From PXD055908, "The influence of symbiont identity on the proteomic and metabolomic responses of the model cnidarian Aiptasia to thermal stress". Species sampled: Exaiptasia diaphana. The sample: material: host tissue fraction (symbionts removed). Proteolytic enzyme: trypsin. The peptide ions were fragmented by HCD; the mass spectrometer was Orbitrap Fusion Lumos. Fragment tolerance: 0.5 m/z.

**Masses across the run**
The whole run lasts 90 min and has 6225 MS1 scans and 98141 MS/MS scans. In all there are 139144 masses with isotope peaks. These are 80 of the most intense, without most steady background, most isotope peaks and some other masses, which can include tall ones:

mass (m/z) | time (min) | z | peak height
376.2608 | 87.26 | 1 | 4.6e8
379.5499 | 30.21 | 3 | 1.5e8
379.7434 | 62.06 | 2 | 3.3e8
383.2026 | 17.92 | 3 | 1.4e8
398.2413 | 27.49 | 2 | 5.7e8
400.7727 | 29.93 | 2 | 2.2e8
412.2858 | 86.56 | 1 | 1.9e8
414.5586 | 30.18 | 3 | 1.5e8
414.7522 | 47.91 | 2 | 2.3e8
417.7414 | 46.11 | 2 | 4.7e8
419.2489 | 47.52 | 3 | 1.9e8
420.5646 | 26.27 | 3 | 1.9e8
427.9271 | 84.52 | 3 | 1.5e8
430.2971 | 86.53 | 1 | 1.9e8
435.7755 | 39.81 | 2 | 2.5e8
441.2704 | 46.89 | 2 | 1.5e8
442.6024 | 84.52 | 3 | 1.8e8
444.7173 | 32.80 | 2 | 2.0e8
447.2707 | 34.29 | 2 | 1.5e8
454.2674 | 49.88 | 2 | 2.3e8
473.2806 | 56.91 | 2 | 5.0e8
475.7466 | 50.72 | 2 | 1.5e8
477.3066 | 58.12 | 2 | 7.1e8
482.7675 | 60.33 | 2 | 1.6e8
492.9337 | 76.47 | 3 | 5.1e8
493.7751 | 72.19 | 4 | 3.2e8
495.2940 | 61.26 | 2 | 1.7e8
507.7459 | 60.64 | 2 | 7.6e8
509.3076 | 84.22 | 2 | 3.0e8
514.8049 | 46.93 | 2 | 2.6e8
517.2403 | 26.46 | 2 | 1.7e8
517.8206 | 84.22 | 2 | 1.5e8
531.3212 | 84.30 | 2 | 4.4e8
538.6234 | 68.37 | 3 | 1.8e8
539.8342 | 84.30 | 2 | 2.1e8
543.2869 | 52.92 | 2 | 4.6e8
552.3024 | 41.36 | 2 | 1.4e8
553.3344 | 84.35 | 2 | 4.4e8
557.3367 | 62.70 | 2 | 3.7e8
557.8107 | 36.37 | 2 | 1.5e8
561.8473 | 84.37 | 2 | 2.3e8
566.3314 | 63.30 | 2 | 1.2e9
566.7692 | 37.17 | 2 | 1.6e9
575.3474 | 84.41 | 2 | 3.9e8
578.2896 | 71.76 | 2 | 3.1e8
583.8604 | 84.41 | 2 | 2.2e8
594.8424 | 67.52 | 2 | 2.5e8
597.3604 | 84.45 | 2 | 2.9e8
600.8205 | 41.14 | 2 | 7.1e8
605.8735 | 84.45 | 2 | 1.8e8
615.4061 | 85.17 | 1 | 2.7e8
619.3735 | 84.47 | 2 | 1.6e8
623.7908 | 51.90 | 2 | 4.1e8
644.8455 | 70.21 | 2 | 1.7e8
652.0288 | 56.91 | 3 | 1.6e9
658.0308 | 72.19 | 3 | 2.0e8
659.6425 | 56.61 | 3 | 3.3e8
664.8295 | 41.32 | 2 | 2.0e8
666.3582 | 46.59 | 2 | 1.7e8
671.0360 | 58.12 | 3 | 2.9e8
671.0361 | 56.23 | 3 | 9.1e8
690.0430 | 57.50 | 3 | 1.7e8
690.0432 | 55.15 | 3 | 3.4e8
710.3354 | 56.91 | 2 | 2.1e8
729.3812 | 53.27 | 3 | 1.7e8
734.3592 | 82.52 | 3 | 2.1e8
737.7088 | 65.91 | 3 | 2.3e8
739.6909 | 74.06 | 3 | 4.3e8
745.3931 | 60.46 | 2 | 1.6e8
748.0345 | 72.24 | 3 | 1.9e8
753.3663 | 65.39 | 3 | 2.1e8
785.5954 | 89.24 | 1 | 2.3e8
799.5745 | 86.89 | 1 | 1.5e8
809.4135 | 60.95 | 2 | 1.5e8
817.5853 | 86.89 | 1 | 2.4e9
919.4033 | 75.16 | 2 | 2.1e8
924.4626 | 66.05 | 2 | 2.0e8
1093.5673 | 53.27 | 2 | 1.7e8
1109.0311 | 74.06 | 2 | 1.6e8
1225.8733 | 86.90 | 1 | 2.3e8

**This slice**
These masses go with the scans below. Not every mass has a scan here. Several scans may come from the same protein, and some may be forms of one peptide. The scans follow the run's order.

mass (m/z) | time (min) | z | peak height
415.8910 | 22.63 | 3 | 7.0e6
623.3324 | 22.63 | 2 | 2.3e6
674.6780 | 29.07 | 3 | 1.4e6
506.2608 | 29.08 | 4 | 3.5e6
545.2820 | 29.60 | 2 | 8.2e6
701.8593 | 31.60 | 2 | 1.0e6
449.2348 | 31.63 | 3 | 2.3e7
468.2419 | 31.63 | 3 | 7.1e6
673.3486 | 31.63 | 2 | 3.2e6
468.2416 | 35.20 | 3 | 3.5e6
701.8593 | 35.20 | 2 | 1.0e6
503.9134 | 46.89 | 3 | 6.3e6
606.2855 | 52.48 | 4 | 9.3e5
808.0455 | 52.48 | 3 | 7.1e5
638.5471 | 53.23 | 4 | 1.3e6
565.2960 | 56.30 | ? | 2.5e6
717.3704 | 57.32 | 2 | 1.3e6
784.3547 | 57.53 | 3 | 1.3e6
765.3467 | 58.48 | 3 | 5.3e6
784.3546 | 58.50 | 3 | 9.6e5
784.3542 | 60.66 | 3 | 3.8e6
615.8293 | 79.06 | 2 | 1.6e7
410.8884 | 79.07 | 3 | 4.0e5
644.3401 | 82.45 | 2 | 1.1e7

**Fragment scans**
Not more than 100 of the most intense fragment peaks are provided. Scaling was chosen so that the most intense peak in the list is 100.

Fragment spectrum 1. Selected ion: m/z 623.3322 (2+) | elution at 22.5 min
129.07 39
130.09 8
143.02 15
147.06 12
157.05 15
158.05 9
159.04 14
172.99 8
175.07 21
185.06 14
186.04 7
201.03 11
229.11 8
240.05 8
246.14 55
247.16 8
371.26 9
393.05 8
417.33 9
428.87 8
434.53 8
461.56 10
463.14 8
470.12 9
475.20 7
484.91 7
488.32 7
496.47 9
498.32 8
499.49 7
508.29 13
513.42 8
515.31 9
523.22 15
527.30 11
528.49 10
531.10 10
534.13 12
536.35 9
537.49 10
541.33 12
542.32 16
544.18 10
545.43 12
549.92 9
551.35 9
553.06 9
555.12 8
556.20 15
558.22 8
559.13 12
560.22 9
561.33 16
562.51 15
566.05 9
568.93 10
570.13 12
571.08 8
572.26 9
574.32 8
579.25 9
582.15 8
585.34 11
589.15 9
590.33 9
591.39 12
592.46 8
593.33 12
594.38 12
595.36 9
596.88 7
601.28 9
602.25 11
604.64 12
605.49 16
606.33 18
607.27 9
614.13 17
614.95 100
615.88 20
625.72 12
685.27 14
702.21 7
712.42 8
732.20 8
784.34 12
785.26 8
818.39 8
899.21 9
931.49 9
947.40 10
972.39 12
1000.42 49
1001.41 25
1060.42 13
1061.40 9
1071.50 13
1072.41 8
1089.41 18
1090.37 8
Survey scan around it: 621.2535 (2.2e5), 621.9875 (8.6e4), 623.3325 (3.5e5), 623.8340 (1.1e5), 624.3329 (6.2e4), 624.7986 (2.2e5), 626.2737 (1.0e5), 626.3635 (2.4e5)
Likeliest peptide: RASIQEVSEAR
Estimated probability: 99%
Alternative assignments: none
Labelled peaks: 246.14 y2 | 1000.42 b9 | 129.07 a1 | 175.07 y1 | 1089.41 y10 | 561.33 y5 | 157.05 y1-H2O | 556.20 b5 | 685.27 b6 | 1071.50 b10 | 784.34 b7 | 545.43 y10²⁺ | 544.18 y5-NH3 | 931.49 y8 | 818.39 y7 | 785.26 b7 M+1 | 1090.37 y10 M+1 | 229.11 y2-NH3

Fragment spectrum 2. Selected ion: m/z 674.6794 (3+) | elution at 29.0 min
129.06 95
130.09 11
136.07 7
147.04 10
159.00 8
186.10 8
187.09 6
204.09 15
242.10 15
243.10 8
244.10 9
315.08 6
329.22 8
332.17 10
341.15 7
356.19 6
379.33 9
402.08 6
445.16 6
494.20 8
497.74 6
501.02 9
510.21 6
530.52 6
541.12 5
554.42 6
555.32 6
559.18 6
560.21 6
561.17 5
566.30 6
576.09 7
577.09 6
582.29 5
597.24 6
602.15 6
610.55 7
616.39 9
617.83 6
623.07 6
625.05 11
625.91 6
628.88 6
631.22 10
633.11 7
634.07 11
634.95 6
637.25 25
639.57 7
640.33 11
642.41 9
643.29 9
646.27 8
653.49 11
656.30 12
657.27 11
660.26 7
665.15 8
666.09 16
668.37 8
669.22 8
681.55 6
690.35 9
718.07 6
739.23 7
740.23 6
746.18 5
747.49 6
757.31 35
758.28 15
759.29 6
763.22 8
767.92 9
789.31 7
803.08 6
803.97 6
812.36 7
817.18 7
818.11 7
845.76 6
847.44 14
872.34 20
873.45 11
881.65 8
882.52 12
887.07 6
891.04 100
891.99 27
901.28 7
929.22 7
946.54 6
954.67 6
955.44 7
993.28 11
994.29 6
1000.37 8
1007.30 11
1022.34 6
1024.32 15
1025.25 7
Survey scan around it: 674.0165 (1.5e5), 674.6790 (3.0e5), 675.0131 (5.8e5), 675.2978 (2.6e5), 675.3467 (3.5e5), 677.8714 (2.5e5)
Likeliest peptide: LKSAQDESYKDPTNLQGK
Estimated probability: 99%
Alternative assignments: none
Labelled peaks: 891.04 y16²⁺ | 129.06 y1-H2O | 757.31 y7 | 637.25 y17³⁺ | 872.34 y8 | 242.10 b2 | 758.28 y7 M+1 | 204.09 y2 | 847.44 y15²⁺ | 873.45 y8 M+1 | 147.04 y1 | 332.17 y3 | 690.35 y12²⁺ | 379.33 y7²⁺ | 501.02 y9²⁺ | 186.10 y2-H2O | 329.22 b3 | 136.07 imm Y | 789.31 b14²⁺ | 660.26 y6 | 445.16 y4 | 510.21 b5-H2O | 315.08 y3-NH3 | 559.18 y5 | 1022.34 b9 | 582.29 y10²⁺

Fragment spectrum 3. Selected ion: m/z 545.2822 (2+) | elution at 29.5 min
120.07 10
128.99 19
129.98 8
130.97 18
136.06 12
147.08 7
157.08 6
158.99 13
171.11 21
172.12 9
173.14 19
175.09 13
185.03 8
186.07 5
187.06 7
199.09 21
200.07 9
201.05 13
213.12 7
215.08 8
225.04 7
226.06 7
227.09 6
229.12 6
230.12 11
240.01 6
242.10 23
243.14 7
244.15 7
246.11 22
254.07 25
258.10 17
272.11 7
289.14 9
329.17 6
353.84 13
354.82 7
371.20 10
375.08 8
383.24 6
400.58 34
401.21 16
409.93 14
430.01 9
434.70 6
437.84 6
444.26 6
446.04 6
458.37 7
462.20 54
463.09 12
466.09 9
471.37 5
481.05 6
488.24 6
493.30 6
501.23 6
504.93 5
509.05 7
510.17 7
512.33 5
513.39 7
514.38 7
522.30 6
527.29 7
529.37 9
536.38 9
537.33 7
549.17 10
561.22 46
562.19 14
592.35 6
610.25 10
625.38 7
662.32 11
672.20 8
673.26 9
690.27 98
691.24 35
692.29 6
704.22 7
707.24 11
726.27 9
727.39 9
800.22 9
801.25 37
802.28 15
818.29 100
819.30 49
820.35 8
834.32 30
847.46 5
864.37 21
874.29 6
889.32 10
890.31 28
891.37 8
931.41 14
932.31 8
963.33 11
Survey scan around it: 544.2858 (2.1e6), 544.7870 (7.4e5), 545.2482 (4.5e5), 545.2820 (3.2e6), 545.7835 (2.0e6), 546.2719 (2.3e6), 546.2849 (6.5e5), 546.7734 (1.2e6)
Compared with scan 1, the neutral mass is about 156.10 Da lighter. The peaks in common include that scan's y1, y2, y5, y7 and y8.
Likeliest peptide: ASIQEVSEAR
Estimated probability: 99%
Alternative assignments: none
Labelled peaks: 818.29 y7 | 690.27 y6 | 462.20 y4 | 819.30 y7 M+1 | 561.22 y5 | 691.24 y6 M+1 | 254.07 b3-H2O | 246.11 y2 | 130.97 a2 | 931.41 y8 | 562.19 y5 M+1 | 409.93 y7²⁺ | 175.09 y1 | 158.99 b2 | 463.09 y4 M+1 | 610.25 b6-H2O | 673.26 y6-NH3 | 536.38 prec-H2O²⁺ | 672.20 y6-H2O | 375.08 y3 | 932.31 y8 M+1 | 272.11 b3 | 244.15 a3 | 444.26 y4-H2O | 383.24 b4-NH3 | 157.08 y1-H2O | 229.12 y2-NH3

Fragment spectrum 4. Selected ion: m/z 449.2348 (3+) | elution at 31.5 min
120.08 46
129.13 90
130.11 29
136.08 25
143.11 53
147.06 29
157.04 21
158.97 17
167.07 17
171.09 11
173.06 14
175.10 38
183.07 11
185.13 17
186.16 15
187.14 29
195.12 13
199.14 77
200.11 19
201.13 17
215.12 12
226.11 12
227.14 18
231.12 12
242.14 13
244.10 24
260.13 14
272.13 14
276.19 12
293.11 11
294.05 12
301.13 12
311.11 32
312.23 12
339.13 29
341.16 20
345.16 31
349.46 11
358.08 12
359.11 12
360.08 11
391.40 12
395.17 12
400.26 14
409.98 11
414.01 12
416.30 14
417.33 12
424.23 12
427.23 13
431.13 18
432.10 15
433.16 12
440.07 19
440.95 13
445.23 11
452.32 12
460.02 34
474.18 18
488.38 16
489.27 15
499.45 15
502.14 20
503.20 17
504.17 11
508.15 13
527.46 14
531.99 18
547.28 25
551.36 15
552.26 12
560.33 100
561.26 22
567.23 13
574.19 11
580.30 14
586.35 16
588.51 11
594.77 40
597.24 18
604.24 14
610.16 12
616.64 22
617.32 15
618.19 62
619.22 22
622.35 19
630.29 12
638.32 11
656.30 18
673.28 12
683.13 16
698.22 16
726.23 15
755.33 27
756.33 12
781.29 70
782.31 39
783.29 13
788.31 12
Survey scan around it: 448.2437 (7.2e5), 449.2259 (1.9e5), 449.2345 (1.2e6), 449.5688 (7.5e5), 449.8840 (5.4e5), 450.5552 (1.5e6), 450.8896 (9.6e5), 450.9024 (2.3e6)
Likeliest peptide: LIGSGHYASDAVR
Estimated probability: 99%
Alternative assignments: none
Labelled peaks: 560.33 y11²⁺ | 199.14 a2 | 781.29 y7 | 618.19 y6 | 782.31 y7 M+1 | 175.10 y1 | 460.02 y4 or y8²⁺ | 345.16 y3 | 136.08 imm Y | 547.28 y5 | 619.22 y6 M+1 | 531.99 y10²⁺ | 227.14 b2 | 488.38 y9²⁺ | 586.35 b12²⁺ | 400.26 b8²⁺ or a5

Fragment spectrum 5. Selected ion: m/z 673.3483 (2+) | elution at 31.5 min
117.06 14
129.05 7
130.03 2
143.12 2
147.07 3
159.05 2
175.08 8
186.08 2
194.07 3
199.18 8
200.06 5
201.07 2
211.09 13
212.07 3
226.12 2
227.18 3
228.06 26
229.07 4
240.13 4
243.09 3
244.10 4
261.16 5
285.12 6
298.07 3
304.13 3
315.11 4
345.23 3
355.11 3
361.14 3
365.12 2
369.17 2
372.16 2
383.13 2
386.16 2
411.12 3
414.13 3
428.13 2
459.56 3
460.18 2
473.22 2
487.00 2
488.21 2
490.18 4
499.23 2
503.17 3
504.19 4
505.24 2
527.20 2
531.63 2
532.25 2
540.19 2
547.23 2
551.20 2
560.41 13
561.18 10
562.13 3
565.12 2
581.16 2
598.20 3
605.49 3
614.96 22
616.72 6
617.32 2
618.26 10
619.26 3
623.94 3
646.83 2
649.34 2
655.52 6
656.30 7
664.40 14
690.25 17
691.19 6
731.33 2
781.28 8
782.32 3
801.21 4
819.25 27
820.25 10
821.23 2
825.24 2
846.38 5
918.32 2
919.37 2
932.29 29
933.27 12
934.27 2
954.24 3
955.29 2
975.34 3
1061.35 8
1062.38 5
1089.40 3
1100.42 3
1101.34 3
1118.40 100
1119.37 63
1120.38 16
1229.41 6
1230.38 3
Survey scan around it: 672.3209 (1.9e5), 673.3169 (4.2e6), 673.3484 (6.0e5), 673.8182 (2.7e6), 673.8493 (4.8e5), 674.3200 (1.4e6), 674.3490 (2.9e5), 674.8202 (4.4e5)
Same neutral mass as scan 4, in a different charge state and at about the same time. Recurring here: that scan's b2, y1, y3, y6, y7 and y11²⁺.
Likeliest peptide: LIGSGHYASDAVR
Estimated probability: 99%
Alternative assignments: none
Labelled peaks: 664.40 prec-H2O²⁺ | 560.41 y11²⁺ | 618.26 y6 | 781.28 y7 | 199.18 a2 | 175.08 y1 | 345.23 y3 | 619.26 y6 M+1 | 1101.34 y11-H2O | 975.34 y9 | 782.32 y7 M+1 | 227.18 b2 | 565.12 b6 | 918.32 y8 | 428.13 b5 | 460.18 y4

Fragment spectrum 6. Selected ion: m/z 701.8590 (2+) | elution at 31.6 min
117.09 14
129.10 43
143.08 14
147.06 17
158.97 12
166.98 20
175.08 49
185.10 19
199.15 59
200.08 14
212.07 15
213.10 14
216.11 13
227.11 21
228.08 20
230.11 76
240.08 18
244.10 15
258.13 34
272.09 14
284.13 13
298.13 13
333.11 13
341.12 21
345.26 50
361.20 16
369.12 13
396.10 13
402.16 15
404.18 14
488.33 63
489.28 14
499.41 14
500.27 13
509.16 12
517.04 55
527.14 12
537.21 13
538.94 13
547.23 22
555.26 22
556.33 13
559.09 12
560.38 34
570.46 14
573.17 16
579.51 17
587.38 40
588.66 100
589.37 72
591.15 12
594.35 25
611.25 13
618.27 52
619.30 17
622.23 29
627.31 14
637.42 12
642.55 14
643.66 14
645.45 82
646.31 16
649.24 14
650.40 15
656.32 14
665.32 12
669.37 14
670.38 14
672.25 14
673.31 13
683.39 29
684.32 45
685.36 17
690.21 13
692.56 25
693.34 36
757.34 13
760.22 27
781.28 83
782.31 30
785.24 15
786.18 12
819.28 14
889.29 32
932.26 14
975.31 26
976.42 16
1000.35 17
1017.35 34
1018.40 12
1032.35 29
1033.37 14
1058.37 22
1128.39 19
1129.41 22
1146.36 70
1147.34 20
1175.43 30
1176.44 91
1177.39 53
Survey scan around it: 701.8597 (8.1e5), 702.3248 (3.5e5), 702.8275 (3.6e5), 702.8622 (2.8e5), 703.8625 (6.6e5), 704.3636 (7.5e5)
Compared with scan 4, the neutral mass is about 57.02 Da heavier. The peaks in common include that scan's b2, y1, y3, y5, y6 and y7. Moved by the same mass, divided by the ion's charge: that scan's y9²⁺ to 517.04, y10²⁺ to 560.38, y11²⁺ to 588.66.
Likeliest peptide: LIGSGH[Carbamidomethyl]YASDAVR
Estimated probability: 90%
Alternative assignments: none
Labelled peaks: 588.66 y11²⁺ | 1176.44 y11 | 781.28 y7 | 645.45 y12²⁺ | 488.33 y8²⁺ | 199.15 a2 | 517.04 y9²⁺ | 1177.39 y11 M+1 | 618.27 y6 | 345.26 y3 | 175.08 y1 | 560.38 y10²⁺ | 782.31 y7 M+1 | 1032.35 y9 | 622.23 b6 | 975.31 y8 | 1058.37 b10 | 1129.41 b11 | 547.23 y5 | 227.11 b2 | 619.30 y6 M+1 | 976.42 y8 M+1 | 785.24 b7 | 1033.37 y9 M+1 | 284.13 b3

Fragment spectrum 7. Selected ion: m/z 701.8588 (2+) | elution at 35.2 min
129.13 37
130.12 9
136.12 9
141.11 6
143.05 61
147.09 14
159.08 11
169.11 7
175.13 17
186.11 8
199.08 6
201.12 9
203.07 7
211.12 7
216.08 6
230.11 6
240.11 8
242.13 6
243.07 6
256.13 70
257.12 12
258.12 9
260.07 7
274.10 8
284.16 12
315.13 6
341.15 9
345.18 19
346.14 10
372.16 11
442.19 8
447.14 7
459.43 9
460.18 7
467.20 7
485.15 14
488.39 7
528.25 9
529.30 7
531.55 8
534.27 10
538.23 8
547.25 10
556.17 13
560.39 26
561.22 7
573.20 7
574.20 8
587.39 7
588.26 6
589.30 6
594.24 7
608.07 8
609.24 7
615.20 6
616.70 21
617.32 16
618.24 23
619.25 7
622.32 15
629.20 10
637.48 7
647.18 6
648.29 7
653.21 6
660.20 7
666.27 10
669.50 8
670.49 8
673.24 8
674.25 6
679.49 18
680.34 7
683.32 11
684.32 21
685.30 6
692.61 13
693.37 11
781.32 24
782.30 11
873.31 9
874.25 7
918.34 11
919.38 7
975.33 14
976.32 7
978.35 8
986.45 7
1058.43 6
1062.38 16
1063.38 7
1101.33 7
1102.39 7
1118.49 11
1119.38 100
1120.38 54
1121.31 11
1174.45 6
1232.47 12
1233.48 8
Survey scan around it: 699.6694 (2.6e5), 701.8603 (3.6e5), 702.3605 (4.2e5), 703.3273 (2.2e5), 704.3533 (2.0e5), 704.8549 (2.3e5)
The same precursor as scan 6, but 4 min later. A modification may sit on another residue here, which would move the fragments between the two sites. Recurring here: scan 6's b6, b10, y1, y3, y5, y6 and y7.
Likeliest peptide: [Carbamidomethyl]-LIGSGHYASDAVR
Estimated probability: 85%
Alternative assignments: another sequence or form, 15%
Labelled peaks: 1119.38 y11 | 256.13 a2 | 143.05 a1 | 1120.38 y11 M+1 | 560.39 y11²⁺ | 781.32 y7 | 618.24 y6 | 616.70 y12²⁺ | 345.18 y3 | 175.13 y1 | 1062.38 y10 | 622.32 b6 | 975.33 y9 | 485.15 b5 | 692.61 prec-H2O²⁺ | 284.16 b2 | 1232.47 y12 | 918.34 y8 | 782.30 y7 M+1 | 547.25 y5 | 136.12 imm Y | 341.15 b3 | 442.19 y4-H2O | 274.10 y2 | 1233.48 y12 M+1 | 1102.39 y11-NH3 | 594.24 a6 | 467.20 b5-H2O | 976.32 y9 M+1 | 619.25 y6 M+1 | 919.38 y8 M+1 | 1063.38 y10 M+1 | 1058.43 b10

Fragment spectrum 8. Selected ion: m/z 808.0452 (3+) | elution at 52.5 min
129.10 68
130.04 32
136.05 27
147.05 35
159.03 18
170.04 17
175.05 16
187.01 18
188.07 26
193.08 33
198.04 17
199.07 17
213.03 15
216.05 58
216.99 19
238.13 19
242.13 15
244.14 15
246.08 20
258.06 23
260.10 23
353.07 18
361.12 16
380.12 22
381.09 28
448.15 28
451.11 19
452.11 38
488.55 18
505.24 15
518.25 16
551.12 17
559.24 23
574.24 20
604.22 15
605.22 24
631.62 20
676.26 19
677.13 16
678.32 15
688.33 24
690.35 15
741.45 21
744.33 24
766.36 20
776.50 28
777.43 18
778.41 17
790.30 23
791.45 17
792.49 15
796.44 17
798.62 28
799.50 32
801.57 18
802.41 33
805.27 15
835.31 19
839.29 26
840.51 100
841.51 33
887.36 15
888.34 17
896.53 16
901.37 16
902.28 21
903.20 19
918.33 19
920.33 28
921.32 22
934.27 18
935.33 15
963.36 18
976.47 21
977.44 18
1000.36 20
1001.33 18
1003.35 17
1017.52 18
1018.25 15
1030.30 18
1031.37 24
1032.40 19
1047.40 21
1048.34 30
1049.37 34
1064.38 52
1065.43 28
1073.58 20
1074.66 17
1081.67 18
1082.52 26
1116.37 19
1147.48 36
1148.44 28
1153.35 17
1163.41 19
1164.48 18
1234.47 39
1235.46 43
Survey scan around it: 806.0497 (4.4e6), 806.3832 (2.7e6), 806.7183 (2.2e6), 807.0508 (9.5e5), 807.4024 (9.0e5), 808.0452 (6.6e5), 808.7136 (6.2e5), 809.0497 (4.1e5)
Likeliest peptide: KFNDDGQELIDGNHYASEEIK
Estimated probability: 99%
Alternative assignments: none
Labelled peaks: 129.10 y1-H2O | 1147.48 y10 or y20²⁺ | 147.05 y1 | 802.41 prec-H2O³⁺ | 136.05 imm Y | 839.29 y7 | 688.33 y12²⁺ | 605.22 y5 | 260.10 y2 | 976.47 y8 | 1047.40 b9 | 574.24 y10²⁺ | 676.26 y6 | 934.27 b8 | 518.25 y4 | 805.27 b7 | 242.13 y2-H2O | 505.24 b4

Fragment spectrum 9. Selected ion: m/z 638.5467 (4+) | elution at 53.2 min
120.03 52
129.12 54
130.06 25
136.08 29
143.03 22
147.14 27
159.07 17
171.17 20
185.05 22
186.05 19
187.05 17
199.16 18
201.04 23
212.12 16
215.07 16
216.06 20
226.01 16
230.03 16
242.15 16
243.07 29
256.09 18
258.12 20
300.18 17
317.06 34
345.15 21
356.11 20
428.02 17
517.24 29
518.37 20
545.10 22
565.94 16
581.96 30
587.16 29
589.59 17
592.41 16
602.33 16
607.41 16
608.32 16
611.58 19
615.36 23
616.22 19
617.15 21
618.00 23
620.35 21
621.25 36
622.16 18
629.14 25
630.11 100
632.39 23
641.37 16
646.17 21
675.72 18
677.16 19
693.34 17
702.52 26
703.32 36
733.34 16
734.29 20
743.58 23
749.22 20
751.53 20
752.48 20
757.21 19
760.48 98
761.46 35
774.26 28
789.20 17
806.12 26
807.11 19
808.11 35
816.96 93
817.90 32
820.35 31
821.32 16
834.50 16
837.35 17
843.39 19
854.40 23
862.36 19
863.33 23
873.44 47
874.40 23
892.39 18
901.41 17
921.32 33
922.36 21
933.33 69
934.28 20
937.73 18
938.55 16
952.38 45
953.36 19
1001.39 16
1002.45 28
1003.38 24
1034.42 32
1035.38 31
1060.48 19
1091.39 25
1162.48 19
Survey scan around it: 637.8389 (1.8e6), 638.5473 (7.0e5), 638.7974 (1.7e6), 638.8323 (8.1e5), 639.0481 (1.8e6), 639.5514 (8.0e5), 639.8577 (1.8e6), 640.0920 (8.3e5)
Likeliest peptide: FNDDGQELIDGNHYASEEIKEK
Estimated probability: 99%
Alternative assignments: none
Labelled peaks: 760.48 y13²⁺ | 816.96 y14²⁺ | 933.33 y8 | 129.12 y1-H2O | 120.03 imm F | 873.44 y15²⁺ | 703.32 y12²⁺ | 517.24 y4 | 136.08 imm Y | 147.14 y1 | 934.28 y8 M+1 | 258.12 y2-H2O | 677.16 b6 | 862.36 y7 | 901.41 b8-H2O

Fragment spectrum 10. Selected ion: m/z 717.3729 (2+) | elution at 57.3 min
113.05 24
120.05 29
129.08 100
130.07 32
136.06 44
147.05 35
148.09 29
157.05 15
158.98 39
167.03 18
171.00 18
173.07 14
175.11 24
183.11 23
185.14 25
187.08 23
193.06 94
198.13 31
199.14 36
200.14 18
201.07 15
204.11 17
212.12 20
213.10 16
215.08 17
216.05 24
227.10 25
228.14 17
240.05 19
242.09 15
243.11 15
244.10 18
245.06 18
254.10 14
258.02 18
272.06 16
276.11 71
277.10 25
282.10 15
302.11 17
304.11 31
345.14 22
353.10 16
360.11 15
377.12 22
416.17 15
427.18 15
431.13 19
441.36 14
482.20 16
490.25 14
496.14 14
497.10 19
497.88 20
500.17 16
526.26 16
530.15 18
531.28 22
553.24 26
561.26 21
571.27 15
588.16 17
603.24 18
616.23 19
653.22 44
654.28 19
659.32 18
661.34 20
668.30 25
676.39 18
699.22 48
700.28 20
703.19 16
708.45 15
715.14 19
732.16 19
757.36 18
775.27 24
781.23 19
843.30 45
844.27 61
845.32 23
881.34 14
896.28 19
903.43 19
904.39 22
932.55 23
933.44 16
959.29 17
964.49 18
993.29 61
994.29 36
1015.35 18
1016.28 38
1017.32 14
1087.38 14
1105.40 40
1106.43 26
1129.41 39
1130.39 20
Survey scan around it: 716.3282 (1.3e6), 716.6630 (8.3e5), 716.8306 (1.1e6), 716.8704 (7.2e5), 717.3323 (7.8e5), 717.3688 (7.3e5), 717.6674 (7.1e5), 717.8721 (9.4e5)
Likeliest peptide: DADEVKVWITEK picked at isotope +1
Estimated probability: 90%
Alternative assignments: none
Labelled peaks: 129.08 y1-H2O | 276.11 y2 | 147.05 y1 | 775.27 y6 | 187.08 b2 | 377.12 y3 | 903.43 y7 | 431.13 b4 | 659.32 y5-NH3 or y11²⁺ | 757.36 b7 | 530.15 b5 | 676.39 y5 | 302.11 b3 | 490.25 y4

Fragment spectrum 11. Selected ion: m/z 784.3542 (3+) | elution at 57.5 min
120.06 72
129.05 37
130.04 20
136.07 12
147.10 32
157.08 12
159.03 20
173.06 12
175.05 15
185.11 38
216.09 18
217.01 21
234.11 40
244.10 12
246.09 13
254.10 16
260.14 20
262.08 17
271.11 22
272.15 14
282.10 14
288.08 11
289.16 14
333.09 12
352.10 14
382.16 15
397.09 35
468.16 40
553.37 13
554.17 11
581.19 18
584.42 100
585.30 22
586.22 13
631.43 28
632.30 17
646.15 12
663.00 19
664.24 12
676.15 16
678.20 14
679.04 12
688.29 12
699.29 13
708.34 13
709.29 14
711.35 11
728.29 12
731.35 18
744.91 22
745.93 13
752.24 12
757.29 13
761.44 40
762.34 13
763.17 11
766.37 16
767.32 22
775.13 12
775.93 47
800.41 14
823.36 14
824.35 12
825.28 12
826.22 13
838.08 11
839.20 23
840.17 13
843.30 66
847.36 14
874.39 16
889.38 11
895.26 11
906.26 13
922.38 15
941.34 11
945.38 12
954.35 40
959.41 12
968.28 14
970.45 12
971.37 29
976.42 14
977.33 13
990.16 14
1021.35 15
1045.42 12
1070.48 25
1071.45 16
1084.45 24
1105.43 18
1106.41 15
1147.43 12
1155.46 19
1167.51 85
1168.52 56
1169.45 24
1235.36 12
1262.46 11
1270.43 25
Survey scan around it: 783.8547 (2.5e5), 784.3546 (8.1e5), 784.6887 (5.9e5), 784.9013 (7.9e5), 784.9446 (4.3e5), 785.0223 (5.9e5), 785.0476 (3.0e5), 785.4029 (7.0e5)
Likeliest peptide: FNDDGQE[Carbamidomethyl]LIDGNHYASEEIK
Estimated probability: 25%
Alternative assignments: FND[Carbamidomethyl]DGQELIDGNHYASEEIK, 20%; [Carbamidomethyl]-FNDDGQELIDGNHYASEEIK, 20%; FNDD[Carbamidomethyl]GQELIDGNHYASEEIK, 10%; another sequence or form, 25%
Labelled peaks, taking the likeliest candidate: 120.06 imm F | 234.11 a2 | 129.05 y1-H2O | 147.10 y1 | 631.43 b11²⁺ | 744.91 y13²⁺ | 260.14 y2 | 262.08 b2 | 976.42 y8 or b8 | 136.07 imm Y | 244.10 b2-H2O | 688.29 y12²⁺ or b12²⁺ | 1045.42 y18²⁺ | 959.41 b8-NH3 or y8-NH3 | 1147.43 y10 | 838.08 y14²⁺ | 1262.46 y11

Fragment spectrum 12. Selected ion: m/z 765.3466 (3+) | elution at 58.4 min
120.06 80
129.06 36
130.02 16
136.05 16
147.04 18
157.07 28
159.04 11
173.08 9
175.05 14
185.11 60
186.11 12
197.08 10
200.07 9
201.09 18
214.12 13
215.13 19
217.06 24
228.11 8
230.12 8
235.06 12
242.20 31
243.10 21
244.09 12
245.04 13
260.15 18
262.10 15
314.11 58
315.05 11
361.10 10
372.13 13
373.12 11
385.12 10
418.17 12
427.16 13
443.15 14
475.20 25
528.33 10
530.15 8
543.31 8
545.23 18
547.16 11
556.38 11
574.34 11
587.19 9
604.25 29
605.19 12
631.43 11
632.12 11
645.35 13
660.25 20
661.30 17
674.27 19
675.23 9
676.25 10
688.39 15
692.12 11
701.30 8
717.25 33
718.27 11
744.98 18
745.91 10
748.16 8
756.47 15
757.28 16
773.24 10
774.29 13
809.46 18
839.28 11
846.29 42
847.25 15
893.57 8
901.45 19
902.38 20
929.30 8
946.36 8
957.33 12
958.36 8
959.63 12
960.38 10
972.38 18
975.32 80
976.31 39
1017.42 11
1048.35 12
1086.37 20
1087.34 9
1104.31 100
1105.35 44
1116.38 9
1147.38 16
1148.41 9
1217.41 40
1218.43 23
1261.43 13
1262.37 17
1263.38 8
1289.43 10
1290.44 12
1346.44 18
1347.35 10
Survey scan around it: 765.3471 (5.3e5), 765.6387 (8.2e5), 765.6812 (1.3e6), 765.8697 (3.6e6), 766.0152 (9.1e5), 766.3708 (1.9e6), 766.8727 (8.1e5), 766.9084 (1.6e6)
Compared with scan 8, the neutral mass is about 128.10 Da lighter. Recurring here: scan 8's y1, y2, y6, y7 and y12²⁺.
Likeliest peptide: FNDDGQELIDGNHYASEEIK
Estimated probability: 99%
Alternative assignments: none
Labelled peaks: 120.06 imm F | 129.06 y1-H2O | 242.20 y2-H2O | 660.25 b6-NH3 or b12²⁺ | 902.38 b8-NH3 or y16²⁺ | 744.98 y13²⁺ | 809.46 y14²⁺ | 147.04 y1 | 260.15 y2 | 136.05 imm Y | 1147.38 b10 or y10 | 688.39 y12²⁺ | 262.10 b2 | 959.63 y17²⁺ | 574.34 y10²⁺ or b10²⁺ | 632.12 y11²⁺ | 839.28 y7 | 676.25 y6

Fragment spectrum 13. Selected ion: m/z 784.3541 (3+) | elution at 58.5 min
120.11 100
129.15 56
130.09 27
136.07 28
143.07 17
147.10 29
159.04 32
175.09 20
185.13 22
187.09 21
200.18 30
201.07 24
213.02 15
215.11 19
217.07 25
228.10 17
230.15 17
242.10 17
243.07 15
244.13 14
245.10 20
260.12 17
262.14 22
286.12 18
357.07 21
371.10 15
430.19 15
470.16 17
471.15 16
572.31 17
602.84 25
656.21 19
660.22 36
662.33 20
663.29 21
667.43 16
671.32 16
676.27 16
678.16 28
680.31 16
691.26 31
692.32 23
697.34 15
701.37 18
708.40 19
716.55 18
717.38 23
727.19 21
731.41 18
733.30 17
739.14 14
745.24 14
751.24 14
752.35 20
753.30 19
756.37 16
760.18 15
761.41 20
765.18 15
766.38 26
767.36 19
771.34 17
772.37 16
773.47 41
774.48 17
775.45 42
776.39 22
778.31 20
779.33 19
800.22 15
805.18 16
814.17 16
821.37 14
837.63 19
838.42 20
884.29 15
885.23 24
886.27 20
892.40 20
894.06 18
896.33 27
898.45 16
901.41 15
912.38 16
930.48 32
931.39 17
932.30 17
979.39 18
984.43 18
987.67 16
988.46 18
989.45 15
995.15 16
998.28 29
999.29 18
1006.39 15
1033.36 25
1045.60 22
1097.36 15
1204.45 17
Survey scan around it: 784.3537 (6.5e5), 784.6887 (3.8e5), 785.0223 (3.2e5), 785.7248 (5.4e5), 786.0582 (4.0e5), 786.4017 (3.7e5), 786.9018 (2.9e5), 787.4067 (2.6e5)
Likeliest peptide: FNDDGQELIDGNHYASE[Carbamidomethyl]EIK
Estimated probability: 50%
Alternative assignments: FNDDGQELIDGNHYASEE[Carbamidomethyl]IK, 25%; another sequence or form, 25%
Labelled peaks, taking the likeliest candidate: 120.11 imm F | 129.15 y1-H2O | 773.47 y13²⁺ | 660.22 y11²⁺ or b12²⁺ | 930.48 y16²⁺ | 147.10 y1 | 136.07 imm Y | 896.33 y7 | 1033.36 y8 | 602.84 y10²⁺ or b11²⁺ | 1045.60 y18²⁺ | 262.14 b2 | 662.33 y5 | 242.10 y2-H2O | 733.30 y6 | 260.12 y2 | 1204.45 y10 or b11

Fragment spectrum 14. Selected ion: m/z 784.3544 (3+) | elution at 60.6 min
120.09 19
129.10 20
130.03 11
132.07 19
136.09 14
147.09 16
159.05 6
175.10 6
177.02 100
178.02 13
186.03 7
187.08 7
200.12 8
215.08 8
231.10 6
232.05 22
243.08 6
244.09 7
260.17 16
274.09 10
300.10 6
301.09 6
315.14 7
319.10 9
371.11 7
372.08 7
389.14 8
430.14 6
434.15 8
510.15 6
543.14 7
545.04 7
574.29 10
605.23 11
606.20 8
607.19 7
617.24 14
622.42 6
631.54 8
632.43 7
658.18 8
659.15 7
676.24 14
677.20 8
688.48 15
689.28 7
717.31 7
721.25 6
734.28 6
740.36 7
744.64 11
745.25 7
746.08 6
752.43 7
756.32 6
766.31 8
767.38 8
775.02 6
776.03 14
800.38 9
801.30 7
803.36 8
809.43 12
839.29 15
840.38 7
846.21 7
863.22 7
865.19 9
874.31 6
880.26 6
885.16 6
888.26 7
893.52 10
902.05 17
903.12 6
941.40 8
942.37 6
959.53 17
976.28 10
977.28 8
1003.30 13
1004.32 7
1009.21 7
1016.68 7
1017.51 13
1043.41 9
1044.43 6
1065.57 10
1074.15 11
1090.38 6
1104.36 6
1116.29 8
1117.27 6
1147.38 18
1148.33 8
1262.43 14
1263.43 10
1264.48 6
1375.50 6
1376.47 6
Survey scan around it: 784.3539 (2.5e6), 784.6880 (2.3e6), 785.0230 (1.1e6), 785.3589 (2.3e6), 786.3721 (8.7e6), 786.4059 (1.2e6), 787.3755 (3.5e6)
Relative to scan 12, this peptide measures about 57.02 Da heavier. Shared peaks include that scan's y1, y2, y6, y7, y13²⁺, y14²⁺ and y17²⁺. Moved by the same mass: scan 12's b2 to 319.10.
Likeliest peptide: [Carbamidomethyl]-FNDDGQELIDGNHYASEEIK
Estimated probability: 85%
Alternative assignments: another sequence or form, 15%
Labelled peaks: 177.02 a1 | 129.10 y1-H2O | 120.09 imm F | 1147.38 y10 | 959.53 y17²⁺ | 902.05 y16²⁺ | 260.17 y2 | 147.09 y1 | 688.48 y12²⁺ or b12²⁺ | 839.29 y7 | 1262.43 y11 | 676.24 y6 | 136.09 imm Y | 809.43 y14²⁺ | 605.23 y5 | 744.64 y13²⁺ | 1074.15 y19²⁺ | 1263.43 y11 M+1 | 574.29 y10²⁺ | 976.28 b8 or y8 | 800.38 y14-H2O²⁺ | 319.10 b2 | 631.54 y11²⁺ or b11²⁺ | 434.15 b3 | 658.18 y6-H2O | 677.20 y6 M+1 | 1148.33 y10 M+1 | 389.14 y3 | 863.22 b7 | 371.11 y3-H2O | 846.21 b7-NH3 | 840.38 y7 M+1 | 301.09 b2-H2O | 1090.38 y9 | 243.08 y2-NH3 | 734.28 b6

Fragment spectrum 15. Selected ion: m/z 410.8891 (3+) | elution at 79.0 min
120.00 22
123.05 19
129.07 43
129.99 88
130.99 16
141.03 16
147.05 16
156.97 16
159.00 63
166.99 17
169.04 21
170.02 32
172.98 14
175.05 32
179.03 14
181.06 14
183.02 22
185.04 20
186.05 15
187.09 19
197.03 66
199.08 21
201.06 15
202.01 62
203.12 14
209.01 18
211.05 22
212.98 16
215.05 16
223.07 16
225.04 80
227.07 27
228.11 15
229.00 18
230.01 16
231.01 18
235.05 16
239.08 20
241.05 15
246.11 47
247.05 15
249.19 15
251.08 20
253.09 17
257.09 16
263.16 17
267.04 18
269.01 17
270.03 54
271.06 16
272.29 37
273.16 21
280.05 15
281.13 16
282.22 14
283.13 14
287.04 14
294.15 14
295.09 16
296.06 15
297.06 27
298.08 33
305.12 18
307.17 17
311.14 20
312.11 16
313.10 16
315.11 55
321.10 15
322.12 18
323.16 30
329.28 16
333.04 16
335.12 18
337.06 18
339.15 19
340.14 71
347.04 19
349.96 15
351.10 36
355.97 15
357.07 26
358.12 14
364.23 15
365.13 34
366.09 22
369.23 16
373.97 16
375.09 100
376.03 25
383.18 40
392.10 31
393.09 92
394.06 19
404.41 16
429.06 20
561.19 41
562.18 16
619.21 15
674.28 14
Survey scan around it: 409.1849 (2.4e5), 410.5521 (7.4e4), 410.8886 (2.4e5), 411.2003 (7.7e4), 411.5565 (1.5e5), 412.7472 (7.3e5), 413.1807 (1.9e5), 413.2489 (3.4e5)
Likeliest peptide: SNLLELWEAR
Estimated probability: 98%
Alternative assignments: none
Labelled peaks: 375.09 y3 | 159.00 imm W | 202.01 b2 | 315.11 b3 | 246.11 y2 | 561.19 y4 | 175.05 y1 | 297.06 b3-H2O | 376.03 y3 M+1 | 185.04 b2-NH3 | 562.18 y4 M+1 | 674.28 y5

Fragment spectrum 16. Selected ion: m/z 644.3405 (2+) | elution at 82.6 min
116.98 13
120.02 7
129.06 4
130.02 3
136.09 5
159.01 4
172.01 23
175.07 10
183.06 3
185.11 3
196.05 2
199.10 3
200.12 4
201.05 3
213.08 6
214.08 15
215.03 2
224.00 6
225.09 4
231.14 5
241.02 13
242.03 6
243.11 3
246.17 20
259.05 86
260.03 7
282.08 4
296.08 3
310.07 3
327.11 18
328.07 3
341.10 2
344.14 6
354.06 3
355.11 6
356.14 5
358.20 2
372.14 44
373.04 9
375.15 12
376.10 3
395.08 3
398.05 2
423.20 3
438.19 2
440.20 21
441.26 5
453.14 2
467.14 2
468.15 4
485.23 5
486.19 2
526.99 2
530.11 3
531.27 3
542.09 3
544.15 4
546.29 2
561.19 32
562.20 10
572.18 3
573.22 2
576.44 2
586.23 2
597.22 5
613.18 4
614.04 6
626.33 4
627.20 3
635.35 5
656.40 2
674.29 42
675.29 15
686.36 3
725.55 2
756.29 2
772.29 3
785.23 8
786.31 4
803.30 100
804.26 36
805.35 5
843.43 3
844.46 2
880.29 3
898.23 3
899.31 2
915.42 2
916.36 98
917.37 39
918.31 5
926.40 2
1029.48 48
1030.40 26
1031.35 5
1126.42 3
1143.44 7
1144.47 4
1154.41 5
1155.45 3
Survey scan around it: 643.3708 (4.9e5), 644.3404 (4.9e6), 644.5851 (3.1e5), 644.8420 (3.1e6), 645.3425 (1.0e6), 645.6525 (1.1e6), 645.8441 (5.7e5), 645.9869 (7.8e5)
Relative to scan 15, this peptide measures about 57.02 Da heavier. Recurring here: that scan's y1, y2, y3, y4 and y5. Shifted by that mass: scan 15's b2 to 259.05, b3 to 372.14.
Likeliest peptide: [Carbamidomethyl]-SNLLELWEAR
Estimated probability: 70%
Alternative assignments: another sequence or form, 30%
Labelled peaks: 803.30 y6 | 916.36 y7 | 259.05 b2 | 1029.48 y8 | 372.14 b3 | 674.29 y5 | 917.37 y7 M+1 | 804.26 y6 M+1 | 561.19 y4 | 1030.40 y8 M+1 | 246.17 y2 | 675.29 y5 M+1 | 116.98 a1 | 241.02 b2-H2O | 375.15 y3 | 562.20 y4 M+1 | 175.07 y1 | 373.04 b3 M+1 | 355.11 b3-NH3 | 344.14 a3 | 231.14 a2 | 597.22 b5-NH3 | 485.23 b4 | 468.15 b4-NH3 | 159.01 imm W | 544.15 y4-NH3 | 376.10 y3 M+1 | 354.06 b3-H2O | 467.14 b4-H2O | 586.23 a5

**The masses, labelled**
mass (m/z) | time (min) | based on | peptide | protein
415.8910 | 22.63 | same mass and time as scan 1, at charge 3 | RASIQEVSEAR | Spectrin alpha chain (A0A913XIN2)
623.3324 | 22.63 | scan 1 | RASIQEVSEAR | Spectrin alpha chain (A0A913XIN2)
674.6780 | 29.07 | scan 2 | LKSAQDESYKDPTNLQGK | Spectrin alpha chain (A0A913XIN2)
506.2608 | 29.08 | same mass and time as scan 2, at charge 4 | LKSAQDESYKDPTNLQGK | Spectrin alpha chain (A0A913XIN2)
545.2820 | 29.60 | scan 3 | ASIQEVSEAR | Spectrin alpha chain (A0A913XIN2)
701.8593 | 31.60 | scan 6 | LIGSGH[Carbamidomethyl]YASDAVR | Spectrin alpha chain (A0A913XIN2)
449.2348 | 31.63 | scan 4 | LIGSGHYASDAVR | Spectrin alpha chain (A0A913XIN2)
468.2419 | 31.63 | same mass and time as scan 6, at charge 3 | LIGSGH[Carbamidomethyl]YASDAVR | Spectrin alpha chain (A0A913XIN2)
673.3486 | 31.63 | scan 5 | LIGSGHYASDAVR | Spectrin alpha chain (A0A913XIN2)
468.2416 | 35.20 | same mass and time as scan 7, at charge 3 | [Carbamidomethyl]-LIGSGHYASDAVR | Spectrin alpha chain (A0A913XIN2)
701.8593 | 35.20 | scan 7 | [Carbamidomethyl]-LIGSGHYASDAVR | Spectrin alpha chain (A0A913XIN2)
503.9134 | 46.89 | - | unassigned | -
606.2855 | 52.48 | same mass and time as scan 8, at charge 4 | KFNDDGQELIDGNHYASEEIK | Spectrin alpha chain (A0A913XIN2)
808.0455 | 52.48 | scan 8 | KFNDDGQELIDGNHYASEEIK | Spectrin alpha chain (A0A913XIN2)
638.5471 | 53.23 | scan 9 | FNDDGQELIDGNHYASEEIKEK | Spectrin alpha chain (A0A913XIN2)
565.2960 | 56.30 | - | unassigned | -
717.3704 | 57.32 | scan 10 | DADEVKVWITEK picked at isotope +1 | Spectrin alpha chain (A0A913XIN2)
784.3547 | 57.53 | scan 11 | FNDDGQE[Carbamidomethyl]LIDGNHYASEEIK (only a guess) | Spectrin alpha chain (A0A913XIN2), if the peptide is right
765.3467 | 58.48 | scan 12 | FNDDGQELIDGNHYASEEIK | Spectrin alpha chain (A0A913XIN2)
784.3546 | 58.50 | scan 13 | FNDDGQELIDGNHYASE[Carbamidomethyl]EIK (only a guess) | Spectrin alpha chain (A0A913XIN2), if the peptide is right
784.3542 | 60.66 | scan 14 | [Carbamidomethyl]-FNDDGQELIDGNHYASEEIK | Spectrin alpha chain (A0A913XIN2)
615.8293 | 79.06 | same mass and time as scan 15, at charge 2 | SNLLELWEAR | Spectrin alpha chain (A0A913XIN2)
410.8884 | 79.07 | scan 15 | SNLLELWEAR | Spectrin alpha chain (A0A913XIN2)
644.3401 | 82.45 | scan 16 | [Carbamidomethyl]-SNLLELWEAR (uncertain) | Spectrin alpha chain (A0A913XIN2), if the peptide is right

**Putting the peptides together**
- Scans 1, 2, 3, 4, 5, 6, 7, 8, 9, 10, 12, 14 and 15: 9 peptides of Spectrin alpha chain (A0A913XIN2). These scans cover residues 423-445, 454-463, 537-549, 559-569 and 585-614 of its 2413 residues. Scans 11, 13 and 16 may belong here too.